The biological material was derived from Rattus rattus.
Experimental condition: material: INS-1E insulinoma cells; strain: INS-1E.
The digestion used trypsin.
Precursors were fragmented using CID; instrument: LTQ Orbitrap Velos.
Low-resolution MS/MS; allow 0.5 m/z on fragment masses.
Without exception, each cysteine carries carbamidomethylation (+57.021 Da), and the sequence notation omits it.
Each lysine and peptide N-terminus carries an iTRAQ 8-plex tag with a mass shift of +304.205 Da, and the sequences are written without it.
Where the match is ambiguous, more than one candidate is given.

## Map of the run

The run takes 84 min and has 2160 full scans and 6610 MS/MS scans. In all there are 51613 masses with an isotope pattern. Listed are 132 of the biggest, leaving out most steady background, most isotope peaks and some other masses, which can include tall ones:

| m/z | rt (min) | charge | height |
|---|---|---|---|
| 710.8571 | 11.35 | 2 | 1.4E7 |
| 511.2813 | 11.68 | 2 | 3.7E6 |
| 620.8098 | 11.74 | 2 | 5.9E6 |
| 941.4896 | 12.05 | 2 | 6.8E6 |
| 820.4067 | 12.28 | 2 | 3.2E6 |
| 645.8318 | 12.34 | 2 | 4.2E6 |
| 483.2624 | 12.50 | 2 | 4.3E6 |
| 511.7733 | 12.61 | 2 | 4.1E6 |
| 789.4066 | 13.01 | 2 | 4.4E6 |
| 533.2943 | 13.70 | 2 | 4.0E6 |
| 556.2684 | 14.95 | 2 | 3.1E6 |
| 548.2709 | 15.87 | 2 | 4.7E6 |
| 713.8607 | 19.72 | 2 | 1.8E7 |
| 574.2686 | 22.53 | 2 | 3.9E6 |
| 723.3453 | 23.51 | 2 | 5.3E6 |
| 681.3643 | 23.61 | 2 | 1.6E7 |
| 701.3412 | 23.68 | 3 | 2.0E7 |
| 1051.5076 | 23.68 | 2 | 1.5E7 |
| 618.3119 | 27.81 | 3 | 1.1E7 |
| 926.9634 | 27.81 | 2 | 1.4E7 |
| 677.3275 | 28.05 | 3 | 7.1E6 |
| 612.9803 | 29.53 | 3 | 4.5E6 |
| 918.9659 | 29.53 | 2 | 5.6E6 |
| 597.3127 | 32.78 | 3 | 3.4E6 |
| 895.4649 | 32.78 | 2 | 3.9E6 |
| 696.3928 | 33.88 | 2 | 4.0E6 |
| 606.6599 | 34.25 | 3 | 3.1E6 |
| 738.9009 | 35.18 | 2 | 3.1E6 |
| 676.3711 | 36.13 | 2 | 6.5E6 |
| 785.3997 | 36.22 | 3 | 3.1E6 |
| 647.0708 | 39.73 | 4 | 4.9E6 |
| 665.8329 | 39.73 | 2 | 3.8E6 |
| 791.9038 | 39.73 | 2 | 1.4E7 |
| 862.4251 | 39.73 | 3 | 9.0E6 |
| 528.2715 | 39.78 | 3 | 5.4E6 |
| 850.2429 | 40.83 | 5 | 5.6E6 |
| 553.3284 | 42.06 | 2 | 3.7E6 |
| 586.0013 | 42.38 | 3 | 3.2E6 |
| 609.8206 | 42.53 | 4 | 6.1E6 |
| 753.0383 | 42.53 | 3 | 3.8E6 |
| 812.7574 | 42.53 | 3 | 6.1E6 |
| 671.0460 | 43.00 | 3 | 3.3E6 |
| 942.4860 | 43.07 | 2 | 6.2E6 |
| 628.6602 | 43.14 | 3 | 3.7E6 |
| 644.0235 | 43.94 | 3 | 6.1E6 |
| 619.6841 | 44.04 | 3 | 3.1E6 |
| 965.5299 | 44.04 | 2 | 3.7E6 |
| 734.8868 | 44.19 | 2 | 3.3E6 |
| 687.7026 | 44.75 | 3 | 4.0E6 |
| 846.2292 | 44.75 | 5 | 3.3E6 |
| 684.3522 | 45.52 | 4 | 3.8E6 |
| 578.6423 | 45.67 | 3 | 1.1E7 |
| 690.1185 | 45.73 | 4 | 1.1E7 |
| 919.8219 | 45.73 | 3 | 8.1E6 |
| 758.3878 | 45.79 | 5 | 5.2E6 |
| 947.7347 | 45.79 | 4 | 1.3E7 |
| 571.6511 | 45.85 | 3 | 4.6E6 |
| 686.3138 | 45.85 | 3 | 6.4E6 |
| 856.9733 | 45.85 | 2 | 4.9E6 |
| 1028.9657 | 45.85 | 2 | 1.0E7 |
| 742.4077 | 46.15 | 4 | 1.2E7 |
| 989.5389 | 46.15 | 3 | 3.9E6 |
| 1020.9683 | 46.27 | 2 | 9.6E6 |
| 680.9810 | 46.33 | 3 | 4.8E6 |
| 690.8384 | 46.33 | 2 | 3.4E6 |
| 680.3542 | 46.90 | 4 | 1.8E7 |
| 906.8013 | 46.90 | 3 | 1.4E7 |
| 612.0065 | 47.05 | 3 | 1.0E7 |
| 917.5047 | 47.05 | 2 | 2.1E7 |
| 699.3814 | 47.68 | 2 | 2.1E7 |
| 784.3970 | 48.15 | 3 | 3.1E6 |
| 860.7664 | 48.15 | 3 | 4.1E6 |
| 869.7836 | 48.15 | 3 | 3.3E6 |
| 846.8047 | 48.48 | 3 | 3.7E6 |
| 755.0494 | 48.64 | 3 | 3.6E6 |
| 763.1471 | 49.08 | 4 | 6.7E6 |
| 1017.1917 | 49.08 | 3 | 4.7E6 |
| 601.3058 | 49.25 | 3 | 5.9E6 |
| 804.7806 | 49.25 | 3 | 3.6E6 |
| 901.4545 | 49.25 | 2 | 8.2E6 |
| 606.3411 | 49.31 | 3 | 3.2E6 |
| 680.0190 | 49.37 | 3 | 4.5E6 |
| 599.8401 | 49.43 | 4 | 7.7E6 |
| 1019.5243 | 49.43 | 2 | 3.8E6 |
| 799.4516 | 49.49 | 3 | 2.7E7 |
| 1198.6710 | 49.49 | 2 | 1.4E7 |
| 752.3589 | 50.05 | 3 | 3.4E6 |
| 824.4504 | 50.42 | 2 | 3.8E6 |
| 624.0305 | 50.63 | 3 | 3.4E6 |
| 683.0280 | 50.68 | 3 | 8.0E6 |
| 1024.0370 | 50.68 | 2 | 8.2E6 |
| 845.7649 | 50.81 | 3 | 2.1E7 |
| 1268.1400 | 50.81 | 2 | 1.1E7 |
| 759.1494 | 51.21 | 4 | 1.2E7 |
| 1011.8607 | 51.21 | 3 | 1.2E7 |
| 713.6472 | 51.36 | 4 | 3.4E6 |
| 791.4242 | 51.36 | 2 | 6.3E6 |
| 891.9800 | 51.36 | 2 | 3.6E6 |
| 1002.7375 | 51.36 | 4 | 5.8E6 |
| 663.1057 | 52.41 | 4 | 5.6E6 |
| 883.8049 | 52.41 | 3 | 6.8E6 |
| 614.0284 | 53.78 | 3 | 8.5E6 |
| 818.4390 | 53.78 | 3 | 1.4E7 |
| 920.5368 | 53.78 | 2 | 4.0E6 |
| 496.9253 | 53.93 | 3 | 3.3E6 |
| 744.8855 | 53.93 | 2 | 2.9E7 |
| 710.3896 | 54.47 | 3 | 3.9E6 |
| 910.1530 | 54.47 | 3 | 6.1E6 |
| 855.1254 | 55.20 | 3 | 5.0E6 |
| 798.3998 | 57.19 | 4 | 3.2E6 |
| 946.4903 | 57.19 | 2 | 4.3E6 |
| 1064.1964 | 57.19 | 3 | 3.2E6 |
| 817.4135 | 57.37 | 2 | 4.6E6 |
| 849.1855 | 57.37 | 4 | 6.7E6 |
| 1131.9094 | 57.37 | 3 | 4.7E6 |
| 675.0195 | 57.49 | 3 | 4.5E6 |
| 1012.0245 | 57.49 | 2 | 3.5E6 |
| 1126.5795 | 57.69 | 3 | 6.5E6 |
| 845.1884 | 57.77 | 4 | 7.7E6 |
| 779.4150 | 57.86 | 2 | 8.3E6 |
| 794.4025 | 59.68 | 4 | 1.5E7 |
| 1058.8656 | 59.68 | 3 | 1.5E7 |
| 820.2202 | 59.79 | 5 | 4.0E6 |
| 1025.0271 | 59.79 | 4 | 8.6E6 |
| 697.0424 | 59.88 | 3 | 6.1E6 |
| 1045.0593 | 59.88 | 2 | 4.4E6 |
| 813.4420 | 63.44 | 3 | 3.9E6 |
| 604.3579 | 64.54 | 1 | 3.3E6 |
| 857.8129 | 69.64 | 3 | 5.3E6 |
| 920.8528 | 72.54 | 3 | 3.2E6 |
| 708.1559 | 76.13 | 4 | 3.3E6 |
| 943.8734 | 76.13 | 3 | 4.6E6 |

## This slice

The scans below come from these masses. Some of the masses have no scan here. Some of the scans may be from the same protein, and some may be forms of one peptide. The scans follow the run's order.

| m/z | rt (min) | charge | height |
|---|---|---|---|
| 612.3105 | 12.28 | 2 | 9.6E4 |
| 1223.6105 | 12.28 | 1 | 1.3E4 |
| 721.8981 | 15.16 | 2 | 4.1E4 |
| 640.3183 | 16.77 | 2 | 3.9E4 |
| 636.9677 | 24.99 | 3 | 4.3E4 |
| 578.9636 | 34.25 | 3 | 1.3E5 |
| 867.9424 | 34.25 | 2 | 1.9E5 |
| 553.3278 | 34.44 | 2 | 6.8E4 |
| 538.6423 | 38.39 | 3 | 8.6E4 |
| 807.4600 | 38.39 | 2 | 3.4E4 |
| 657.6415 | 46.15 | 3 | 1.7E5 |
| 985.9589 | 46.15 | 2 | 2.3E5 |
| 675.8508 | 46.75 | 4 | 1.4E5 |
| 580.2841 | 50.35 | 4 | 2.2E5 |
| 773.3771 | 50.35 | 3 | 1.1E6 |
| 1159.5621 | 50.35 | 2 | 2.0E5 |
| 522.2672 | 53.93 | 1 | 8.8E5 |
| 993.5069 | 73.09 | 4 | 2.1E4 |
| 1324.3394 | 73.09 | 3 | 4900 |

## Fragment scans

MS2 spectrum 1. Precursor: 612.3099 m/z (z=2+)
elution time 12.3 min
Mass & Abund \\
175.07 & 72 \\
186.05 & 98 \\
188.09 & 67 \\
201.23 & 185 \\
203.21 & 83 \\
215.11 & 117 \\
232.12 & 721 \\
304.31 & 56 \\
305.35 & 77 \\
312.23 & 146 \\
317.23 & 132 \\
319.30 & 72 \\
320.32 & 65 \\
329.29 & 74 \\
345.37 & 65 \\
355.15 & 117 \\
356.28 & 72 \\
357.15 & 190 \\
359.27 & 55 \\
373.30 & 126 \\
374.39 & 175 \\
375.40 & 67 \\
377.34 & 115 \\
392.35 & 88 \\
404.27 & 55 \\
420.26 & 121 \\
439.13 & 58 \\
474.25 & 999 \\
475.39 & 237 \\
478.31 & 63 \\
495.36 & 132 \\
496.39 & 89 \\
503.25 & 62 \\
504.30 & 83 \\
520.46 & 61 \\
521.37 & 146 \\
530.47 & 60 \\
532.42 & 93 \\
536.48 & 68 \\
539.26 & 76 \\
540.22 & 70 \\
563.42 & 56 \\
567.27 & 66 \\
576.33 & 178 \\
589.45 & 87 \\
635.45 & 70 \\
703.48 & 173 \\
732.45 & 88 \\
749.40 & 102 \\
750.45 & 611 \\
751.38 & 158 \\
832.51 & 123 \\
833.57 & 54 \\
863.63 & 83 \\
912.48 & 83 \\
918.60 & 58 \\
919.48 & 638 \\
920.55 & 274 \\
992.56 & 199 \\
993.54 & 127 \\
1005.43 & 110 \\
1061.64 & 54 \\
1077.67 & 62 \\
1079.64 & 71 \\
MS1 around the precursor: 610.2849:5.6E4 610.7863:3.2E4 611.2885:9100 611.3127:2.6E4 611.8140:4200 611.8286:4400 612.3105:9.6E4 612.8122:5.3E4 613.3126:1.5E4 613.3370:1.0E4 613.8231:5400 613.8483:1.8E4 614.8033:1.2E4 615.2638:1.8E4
Fragment ions:
y1	175.07
y2-NH3	215.11
y2	232.12
b1	392.35
y4	474.25
y4 13C	475.39
b2-H2O	503.25
b2	521.37
y5	589.45
b3	635.45
y6	703.48
b4-H2O	732.45
b4	750.45
b4 13C	751.38
y7	832.51
y7 13C	833.57
b5	863.63
b6	992.56
b6 13C	993.54
Match: SENDLEGR
Assignment confidence: firm, 99%
Lower-ranked matches: nothing close

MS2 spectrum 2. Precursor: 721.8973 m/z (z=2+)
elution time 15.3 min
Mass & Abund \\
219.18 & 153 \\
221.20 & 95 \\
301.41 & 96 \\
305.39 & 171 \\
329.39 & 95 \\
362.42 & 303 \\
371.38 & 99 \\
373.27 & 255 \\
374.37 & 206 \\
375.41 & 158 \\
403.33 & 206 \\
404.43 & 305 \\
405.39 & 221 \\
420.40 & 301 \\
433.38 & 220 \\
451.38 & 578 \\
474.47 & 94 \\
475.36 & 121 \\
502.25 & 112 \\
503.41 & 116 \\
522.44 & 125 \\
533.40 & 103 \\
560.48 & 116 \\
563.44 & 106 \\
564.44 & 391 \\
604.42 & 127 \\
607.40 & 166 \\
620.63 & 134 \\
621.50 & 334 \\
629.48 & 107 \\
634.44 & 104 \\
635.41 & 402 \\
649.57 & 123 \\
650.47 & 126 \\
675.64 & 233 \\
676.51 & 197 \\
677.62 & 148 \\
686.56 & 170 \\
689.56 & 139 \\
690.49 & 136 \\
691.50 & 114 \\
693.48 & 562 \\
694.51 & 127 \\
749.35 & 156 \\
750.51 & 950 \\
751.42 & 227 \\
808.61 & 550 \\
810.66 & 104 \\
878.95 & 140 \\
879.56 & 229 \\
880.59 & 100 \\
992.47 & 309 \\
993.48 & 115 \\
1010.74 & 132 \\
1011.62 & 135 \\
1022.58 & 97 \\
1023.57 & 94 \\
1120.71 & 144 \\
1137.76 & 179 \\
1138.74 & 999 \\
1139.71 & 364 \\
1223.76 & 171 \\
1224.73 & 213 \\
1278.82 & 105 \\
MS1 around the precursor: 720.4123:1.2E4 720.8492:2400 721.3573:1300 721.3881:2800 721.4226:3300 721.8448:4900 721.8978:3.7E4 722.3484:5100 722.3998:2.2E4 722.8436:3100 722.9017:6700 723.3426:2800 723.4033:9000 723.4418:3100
Fragment ions:
b1	362.42
b2	433.38
y1	451.38
b3-H2O	502.25
y2	564.44
b4	635.41
y3	693.48
y3 13C	694.51
b5	750.51
b5 13C	751.42
y4	808.61
b6	879.56
b6 13C	880.59
b7	992.47
b7 13C	993.48
y6	1010.74
Match: GASDDEIK
Assignment confidence: firm, 99%
Lower-ranked matches: nothing close

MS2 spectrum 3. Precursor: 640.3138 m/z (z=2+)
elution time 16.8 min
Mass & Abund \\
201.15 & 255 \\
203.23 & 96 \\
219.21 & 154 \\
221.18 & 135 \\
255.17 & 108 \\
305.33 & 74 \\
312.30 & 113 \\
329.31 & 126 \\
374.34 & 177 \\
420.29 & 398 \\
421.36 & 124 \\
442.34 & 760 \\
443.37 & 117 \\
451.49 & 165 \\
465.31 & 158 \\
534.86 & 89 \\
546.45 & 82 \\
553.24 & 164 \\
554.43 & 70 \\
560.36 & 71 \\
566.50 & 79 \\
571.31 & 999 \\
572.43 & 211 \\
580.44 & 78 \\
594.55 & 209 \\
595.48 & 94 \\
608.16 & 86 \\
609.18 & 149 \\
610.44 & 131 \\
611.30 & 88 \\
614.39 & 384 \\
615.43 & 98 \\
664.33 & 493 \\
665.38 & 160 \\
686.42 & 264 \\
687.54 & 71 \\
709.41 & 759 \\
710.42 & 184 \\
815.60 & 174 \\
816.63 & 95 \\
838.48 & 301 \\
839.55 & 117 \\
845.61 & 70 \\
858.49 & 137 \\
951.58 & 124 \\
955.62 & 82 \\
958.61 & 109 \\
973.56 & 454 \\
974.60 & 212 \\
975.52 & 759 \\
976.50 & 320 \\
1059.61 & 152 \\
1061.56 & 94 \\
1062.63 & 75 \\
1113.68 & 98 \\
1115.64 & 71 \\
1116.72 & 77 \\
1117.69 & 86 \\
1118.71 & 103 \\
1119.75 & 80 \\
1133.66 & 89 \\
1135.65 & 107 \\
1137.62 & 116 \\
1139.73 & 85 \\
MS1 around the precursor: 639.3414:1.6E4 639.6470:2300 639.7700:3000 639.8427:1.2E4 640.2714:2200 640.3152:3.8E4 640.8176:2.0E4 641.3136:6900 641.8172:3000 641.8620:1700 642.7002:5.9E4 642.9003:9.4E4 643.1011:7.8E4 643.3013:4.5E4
Fragment ions:
y3	329.31
y4	442.34
y4 13C	443.37
b1	465.31
a2	566.50
y5	571.31
y5 13C	572.43
y6	686.42
y6 13C	687.54
b3	709.41
b3 13C	710.42
y7	815.60
y7 13C	816.63
b4	838.48
b4 13C	839.55
b5	951.58
Match: CEDELGPR
Assignment confidence: firm, 99%
Lower-ranked matches: nothing close

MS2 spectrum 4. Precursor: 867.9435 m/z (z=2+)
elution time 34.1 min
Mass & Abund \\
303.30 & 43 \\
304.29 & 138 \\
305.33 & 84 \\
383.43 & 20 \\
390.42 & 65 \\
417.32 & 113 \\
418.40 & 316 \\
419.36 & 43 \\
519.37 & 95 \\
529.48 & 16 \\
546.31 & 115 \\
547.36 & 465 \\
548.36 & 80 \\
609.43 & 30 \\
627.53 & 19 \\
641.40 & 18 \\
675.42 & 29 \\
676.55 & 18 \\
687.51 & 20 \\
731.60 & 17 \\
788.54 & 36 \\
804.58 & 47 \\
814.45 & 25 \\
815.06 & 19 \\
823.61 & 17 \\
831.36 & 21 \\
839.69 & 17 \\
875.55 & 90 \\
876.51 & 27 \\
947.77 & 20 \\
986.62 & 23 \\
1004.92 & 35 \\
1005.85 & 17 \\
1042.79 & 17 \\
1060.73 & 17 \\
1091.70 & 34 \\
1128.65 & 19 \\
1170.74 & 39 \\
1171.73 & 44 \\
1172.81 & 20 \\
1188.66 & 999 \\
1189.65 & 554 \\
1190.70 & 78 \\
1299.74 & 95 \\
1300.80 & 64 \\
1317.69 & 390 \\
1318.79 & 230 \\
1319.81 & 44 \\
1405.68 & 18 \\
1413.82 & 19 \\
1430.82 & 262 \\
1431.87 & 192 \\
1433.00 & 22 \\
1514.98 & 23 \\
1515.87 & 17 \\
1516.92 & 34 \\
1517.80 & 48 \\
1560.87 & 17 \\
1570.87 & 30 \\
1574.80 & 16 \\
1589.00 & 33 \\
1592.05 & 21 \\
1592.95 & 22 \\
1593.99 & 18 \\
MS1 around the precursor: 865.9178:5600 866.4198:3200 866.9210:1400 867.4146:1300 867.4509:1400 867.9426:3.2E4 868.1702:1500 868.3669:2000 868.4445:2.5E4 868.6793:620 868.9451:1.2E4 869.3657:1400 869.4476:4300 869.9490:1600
Fragment ions:
y2	303.30
a1	390.42
y3	417.32
b1	418.40
b1 13C	419.36
a2	519.37
y4	546.31
b2	547.36
b2 13C	548.36
y5	675.42
y6	788.54
y7	875.55
y7 13C	876.51
y8-H2O	986.62
b7	1060.73
y9	1091.70
y10-H2O	1170.74
b8-H2O	1171.73
b8-H2O 13C	1172.81
y10	1188.66
y11-H2O	1299.74
y11	1317.69
b9	1318.79
b9 13C	1319.81
b11	1560.87
Match: LEPSESLEENQR
Assignment confidence: firm, 99%
Lower-ranked matches: nothing close

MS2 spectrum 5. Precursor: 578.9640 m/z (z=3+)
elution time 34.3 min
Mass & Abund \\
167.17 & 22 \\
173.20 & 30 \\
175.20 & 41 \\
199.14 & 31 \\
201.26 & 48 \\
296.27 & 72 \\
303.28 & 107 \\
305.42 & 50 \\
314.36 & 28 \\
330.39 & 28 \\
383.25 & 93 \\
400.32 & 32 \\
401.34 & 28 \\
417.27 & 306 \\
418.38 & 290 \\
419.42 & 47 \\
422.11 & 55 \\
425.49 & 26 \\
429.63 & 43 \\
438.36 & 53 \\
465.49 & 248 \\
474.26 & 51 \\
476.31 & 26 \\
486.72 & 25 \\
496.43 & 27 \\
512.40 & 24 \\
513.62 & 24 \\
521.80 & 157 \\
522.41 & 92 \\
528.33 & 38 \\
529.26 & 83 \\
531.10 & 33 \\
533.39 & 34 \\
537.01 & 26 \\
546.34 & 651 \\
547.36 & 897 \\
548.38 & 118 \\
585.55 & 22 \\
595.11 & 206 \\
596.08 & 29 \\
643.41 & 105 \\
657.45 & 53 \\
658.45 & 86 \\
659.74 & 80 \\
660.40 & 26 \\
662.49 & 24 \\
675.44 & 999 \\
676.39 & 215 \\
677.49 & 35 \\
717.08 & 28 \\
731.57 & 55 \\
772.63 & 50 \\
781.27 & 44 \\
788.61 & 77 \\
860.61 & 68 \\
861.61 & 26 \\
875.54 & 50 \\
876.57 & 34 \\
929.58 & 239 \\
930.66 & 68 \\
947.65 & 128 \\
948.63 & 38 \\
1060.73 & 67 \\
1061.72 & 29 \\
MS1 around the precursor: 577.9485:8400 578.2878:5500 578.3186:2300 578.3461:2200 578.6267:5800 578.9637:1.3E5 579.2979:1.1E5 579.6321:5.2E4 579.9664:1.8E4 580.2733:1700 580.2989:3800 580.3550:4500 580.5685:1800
Same neutral mass as scan 4, at another charge and at about the same time. Shared peaks include that scan's b2, b7, y2, y3, y4, y5, y6 and y7.
Fragment ions:
y1	175.20
y2	303.28
y3-NH3	400.32
y3	417.27
y7^2	438.36
b6-H2O^2	465.49
b7-H2O^2	521.80
y4-H2O	528.33
y4-NH3	529.26
b7^2	531.10
y4	546.34
b2	547.36
b2 13C	548.38
y10^2	595.11
y5-H2O	657.45
y5-NH3	658.45
y11^2 or b9^2	659.74
y5	675.44
y5 13C	676.39
b10^2	717.08
b4	731.57
y6	788.61
b5	860.61
b5 13C	861.61
y7	875.54
y7 13C	876.57
b6-H2O	929.58
b6-H2O 13C	930.66
b6	947.65
b6 13C	948.63
b7	1060.73
b7 13C	1061.72
Match: LEPSESLEENQR
Assignment confidence: firm, 99%
Lower-ranked matches: nothing close

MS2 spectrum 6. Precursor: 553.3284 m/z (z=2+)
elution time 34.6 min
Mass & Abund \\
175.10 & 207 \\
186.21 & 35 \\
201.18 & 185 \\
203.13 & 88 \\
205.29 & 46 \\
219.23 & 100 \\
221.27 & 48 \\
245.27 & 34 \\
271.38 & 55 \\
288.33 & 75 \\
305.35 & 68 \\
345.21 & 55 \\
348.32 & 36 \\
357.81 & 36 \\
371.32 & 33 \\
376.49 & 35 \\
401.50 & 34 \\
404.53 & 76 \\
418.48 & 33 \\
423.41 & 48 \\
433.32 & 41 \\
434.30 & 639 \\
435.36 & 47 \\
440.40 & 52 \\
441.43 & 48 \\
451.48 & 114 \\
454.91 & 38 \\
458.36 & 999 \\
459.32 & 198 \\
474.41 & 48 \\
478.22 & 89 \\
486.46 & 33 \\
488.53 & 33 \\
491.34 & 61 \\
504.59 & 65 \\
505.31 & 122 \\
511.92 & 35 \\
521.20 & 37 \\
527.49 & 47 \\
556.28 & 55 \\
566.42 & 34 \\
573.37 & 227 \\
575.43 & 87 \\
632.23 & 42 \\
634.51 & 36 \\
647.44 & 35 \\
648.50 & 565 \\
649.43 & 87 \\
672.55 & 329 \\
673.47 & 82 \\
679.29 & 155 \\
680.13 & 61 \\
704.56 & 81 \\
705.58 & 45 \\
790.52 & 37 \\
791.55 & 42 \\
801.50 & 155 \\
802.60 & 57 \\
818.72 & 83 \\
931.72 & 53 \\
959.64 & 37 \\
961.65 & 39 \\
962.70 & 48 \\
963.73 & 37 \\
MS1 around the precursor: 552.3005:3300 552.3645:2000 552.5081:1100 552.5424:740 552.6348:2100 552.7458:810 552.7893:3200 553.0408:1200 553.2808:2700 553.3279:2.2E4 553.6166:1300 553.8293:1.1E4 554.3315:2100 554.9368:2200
Fragment ions:
y1	175.10
y2	288.33
y3	401.50
b1	434.30
b1 13C	435.36
y4	458.36
y4 13C	459.32
a2	505.31
y5	573.37
b3	648.50
b3 13C	649.43
y6	672.55
y6 13C	673.47
b5	818.72
b6	931.72
Match: EVDGLLR
Assignment confidence: good, 90%
Lower-ranked matches: nothing close

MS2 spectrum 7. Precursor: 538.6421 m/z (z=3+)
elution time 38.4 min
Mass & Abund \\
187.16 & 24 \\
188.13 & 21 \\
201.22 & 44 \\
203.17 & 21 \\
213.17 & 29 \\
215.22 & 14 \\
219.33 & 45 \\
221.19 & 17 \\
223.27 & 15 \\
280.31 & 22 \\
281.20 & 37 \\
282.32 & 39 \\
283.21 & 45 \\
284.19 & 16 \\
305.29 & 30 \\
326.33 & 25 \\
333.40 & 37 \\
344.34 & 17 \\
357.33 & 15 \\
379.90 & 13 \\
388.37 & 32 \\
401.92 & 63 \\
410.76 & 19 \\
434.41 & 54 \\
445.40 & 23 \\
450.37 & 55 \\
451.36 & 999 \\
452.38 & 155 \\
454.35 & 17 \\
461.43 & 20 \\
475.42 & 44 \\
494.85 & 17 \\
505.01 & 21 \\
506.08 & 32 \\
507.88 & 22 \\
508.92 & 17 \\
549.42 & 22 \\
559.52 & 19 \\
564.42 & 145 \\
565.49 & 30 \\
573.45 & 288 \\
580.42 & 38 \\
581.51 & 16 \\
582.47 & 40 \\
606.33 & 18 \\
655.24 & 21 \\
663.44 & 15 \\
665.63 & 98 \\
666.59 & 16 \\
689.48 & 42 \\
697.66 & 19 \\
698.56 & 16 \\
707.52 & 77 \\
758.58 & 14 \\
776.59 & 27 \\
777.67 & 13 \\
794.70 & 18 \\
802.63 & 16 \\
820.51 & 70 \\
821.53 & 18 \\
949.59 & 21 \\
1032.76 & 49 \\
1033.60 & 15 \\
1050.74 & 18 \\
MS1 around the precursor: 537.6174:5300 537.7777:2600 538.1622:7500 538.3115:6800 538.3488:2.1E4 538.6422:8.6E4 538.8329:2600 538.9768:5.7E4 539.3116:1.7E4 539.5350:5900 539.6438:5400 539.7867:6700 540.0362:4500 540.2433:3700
Fragment ions:
y3^2	333.40
b5-H2O^2	401.92
y1	451.36
y1 13C	452.38
b6^2	475.42
y6^2	505.01
b2	549.42
y2	564.42
y2 13C	565.49
b8-H2O^2	573.45
y3	665.63
y3 13C	666.59
b4-H2O	689.48
b4	707.52
y4-H2O	776.59
y4-H2O 13C	777.67
b5	820.51
b5 13C	821.53
b6	949.59
Match: EDGTLETLK
Assignment confidence: firm, 99%
Lower-ranked matches: nothing close

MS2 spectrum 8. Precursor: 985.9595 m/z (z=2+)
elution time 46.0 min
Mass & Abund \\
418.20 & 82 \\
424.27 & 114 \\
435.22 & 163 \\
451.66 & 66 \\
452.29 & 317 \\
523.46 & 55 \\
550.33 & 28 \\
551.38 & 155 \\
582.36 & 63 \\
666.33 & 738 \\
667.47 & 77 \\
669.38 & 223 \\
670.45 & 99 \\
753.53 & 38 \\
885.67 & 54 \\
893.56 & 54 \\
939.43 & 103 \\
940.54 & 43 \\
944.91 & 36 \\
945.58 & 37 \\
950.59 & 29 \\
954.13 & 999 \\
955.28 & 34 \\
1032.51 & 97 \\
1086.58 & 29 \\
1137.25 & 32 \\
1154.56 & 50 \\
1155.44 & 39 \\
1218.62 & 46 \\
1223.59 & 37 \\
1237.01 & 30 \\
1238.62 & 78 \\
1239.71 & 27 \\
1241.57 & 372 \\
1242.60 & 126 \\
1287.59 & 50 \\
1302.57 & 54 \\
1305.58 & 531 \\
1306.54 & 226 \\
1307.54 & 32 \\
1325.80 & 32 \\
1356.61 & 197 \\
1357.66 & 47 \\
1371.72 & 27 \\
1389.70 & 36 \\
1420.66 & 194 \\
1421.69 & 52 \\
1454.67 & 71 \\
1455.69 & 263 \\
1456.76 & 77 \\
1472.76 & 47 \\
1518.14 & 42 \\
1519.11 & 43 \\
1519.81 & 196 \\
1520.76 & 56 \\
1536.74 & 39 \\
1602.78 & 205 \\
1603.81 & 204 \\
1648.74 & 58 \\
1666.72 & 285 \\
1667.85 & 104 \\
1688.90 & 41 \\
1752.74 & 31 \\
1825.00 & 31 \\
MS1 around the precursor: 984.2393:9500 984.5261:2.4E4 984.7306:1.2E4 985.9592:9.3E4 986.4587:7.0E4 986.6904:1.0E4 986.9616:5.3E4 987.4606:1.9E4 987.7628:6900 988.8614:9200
Fragment ions:
y3-NH3	418.20
a1	424.27
y3	435.22
b1	452.29
a2	523.46
b2	551.38
y4	582.36
b3	666.33
b3 13C	667.47
y5	669.38
y5 13C	670.45
b4	753.53
b6	939.43
b6 13C	940.54
y8	1032.51
b7	1086.58
y10	1218.62
y11-H2O	1287.59
b9	1302.57
y11	1305.58
y11 13C	1306.54
b10-H2O	1371.72
b10	1389.70
y12	1420.66
y12 13C	1421.69
y13	1519.81
y13 13C	1520.76
b11	1536.74
Match: FVDSGEM[Oxidation]SESFPYR
Assignment confidence: firm, 99%
Lower-ranked matches: nothing close

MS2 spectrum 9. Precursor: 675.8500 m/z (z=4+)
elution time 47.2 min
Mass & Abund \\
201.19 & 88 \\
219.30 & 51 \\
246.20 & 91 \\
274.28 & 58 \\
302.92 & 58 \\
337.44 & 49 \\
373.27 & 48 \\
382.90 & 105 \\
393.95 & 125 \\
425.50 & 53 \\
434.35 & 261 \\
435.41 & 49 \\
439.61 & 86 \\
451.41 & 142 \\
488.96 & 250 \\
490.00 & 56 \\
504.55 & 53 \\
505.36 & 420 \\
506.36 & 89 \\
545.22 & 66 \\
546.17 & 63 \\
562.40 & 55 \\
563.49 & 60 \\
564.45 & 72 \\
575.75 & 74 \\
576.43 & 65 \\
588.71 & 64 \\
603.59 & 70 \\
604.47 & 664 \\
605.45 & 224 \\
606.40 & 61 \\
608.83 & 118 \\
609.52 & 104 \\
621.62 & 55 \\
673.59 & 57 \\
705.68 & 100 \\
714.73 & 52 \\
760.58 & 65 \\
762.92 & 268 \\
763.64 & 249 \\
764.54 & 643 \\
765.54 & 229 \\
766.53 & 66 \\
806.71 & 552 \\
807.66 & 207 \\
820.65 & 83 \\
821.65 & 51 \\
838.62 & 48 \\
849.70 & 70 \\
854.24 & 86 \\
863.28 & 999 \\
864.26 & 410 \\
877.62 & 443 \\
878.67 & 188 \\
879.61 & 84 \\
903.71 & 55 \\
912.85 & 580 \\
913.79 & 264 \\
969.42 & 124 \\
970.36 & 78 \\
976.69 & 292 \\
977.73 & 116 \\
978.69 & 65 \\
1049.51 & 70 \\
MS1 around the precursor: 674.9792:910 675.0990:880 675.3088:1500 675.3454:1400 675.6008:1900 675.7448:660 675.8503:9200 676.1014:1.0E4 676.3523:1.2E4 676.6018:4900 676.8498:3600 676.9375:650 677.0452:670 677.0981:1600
Fragment ions: nothing assigned
Match: no reliable match

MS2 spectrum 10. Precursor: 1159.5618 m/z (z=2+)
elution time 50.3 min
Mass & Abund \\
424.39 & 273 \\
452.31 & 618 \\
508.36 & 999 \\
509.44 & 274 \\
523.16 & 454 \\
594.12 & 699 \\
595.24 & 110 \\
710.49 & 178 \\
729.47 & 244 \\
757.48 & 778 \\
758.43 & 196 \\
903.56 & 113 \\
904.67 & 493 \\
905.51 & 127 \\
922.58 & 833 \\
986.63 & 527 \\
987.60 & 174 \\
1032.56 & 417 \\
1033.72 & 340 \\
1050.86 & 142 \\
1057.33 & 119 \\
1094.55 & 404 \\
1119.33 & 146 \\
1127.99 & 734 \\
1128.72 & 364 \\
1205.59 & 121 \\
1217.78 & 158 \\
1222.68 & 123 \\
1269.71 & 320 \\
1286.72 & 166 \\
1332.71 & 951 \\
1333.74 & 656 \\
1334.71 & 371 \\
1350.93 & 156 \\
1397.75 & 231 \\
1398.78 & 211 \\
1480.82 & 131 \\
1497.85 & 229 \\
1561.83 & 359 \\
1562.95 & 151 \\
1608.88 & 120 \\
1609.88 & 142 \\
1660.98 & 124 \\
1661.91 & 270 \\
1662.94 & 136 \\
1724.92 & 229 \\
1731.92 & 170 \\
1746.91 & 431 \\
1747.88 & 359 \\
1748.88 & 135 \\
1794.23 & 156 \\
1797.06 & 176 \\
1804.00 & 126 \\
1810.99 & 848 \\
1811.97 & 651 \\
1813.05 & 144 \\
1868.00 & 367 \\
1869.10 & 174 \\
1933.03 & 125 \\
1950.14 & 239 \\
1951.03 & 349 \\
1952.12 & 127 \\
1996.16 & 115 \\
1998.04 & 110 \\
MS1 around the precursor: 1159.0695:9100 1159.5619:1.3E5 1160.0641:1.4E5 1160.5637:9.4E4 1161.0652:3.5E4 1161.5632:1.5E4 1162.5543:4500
Fragment ions:
a1	424.39
b1	452.31
y2	508.36
y2 13C	509.44
b2	523.16
b3	594.12
b3 13C	595.24
y4	710.49
a4	729.47
b4	757.48
b4 13C	758.43
b5	904.67
b5 13C	905.51
y6	986.63
y6 13C	987.60
b6	1032.56
b6 13C	1033.72
b8	1217.78
y9	1286.72
b9	1332.71
b9 13C	1333.74
y10-NH3	1397.75
y10-NH3 13C	1398.78
y11	1561.83
y11 13C	1562.95
b11	1608.88
b11 13C	1609.88
y12	1724.92
b13	1810.99
b13 13C	1811.97
b14	1868.00
b14 13C	1869.10
Match: FAAYFQQGDM[Oxidation]ESN[Deamidated]GK
Assignment confidence: firm, 98%
Lower-ranked matches: nothing close

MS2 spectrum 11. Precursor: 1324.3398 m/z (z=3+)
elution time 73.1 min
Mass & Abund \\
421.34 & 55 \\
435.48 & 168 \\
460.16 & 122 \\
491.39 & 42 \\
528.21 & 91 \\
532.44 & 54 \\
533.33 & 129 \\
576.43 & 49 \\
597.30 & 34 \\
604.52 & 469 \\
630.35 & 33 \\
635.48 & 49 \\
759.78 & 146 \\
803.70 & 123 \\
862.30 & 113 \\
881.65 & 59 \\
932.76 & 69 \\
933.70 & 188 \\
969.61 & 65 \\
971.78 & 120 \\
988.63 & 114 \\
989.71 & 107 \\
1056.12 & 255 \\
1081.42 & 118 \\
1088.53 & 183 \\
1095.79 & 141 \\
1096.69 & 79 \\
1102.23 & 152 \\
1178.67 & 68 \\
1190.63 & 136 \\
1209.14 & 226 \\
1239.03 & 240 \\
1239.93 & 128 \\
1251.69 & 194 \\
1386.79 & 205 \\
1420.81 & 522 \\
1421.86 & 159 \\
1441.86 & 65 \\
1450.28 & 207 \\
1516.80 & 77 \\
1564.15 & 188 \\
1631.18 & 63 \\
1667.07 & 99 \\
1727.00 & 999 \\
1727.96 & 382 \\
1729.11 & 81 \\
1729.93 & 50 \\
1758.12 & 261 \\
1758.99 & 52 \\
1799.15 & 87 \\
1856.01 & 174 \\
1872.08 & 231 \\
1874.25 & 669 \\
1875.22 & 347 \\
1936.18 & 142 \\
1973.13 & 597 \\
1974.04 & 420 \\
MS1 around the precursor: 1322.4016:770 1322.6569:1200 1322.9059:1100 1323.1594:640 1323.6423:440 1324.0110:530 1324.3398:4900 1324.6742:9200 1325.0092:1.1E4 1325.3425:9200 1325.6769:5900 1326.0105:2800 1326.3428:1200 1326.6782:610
Fragment ions:
y3	435.48
b2	491.39
y4	532.44
a3	576.43
b3	604.52
y6	759.78
b5	803.70
b6	932.76
y8-NH3	971.78
y8	988.63
b7	1095.79
b7 13C	1096.69
b8	1209.14
y10	1239.03
y10 13C	1239.93
y14	1727.00
y14 13C	1727.96
b12	1758.12
b12 13C	1758.99
y15	1874.25
y15 13C	1875.22
y16	1973.13
y16 13C	1974.04
Match: DALAQEYLM[Oxidation]ECIIQVFPDEFHLQTLNPFLR
Assignment confidence: firm, 99%
Lower-ranked matches: nothing close

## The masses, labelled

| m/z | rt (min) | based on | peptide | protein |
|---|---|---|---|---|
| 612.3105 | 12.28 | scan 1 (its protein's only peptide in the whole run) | SENDLEGR | Plcb4 (rests on one peptide) |
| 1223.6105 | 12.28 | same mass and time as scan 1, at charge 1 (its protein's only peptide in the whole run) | SENDLEGR | Plcb4 (rests on one peptide) |
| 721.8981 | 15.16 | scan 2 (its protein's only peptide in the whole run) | GASDDEIK | DnaJ (Hsp40) homolog, subfamily B, member 1 (Predicted), isoform CRA_a (A6IYD8) (rests on one peptide) |
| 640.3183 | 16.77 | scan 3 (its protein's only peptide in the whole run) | CEDELGPR | Astn1 (rests on one peptide) |
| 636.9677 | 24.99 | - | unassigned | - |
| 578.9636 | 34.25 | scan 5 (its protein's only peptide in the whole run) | LEPSESLEENQR | Nf1 (rests on one peptide) |
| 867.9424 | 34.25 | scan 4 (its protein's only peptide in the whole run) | LEPSESLEENQR | Nf1 (rests on one peptide) |
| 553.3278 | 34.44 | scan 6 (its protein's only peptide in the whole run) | EVDGLLR | Dnajc10 (or a close relative) (rests on one peptide) |
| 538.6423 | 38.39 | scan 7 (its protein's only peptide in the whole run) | EDGTLETLK | Heatr3 (rests on one peptide) |
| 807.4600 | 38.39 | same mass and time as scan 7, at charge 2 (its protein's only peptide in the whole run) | EDGTLETLK | Heatr3 (rests on one peptide) |
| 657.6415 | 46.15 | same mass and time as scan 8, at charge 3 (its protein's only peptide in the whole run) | FVDSGEM[Oxidation]SESFPYR | Crebbp (rests on one peptide) |
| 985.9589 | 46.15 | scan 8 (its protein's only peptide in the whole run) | FVDSGEM[Oxidation]SESFPYR | Crebbp (rests on one peptide) |
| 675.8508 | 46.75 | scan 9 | unassigned | - |
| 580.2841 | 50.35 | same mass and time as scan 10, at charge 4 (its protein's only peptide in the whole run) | FAAYFQQGDM[Oxidation]ESN[Deamidated]GK | Gpi (rests on one peptide) |
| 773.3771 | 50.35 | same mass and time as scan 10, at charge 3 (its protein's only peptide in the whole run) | FAAYFQQGDM[Oxidation]ESN[Deamidated]GK | Gpi (rests on one peptide) |
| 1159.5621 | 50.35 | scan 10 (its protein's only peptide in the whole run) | FAAYFQQGDM[Oxidation]ESN[Deamidated]GK | Gpi (rests on one peptide) |
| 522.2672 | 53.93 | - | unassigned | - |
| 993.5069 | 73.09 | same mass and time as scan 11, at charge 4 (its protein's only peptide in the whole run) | DALAQEYLM[Oxidation]ECIIQVFPDEFHLQTLNPFLR | Vps35 (rests on one peptide) |
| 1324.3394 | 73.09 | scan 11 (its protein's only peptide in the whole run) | DALAQEYLM[Oxidation]ECIIQVFPDEFHLQTLNPFLR | Vps35 (rests on one peptide) |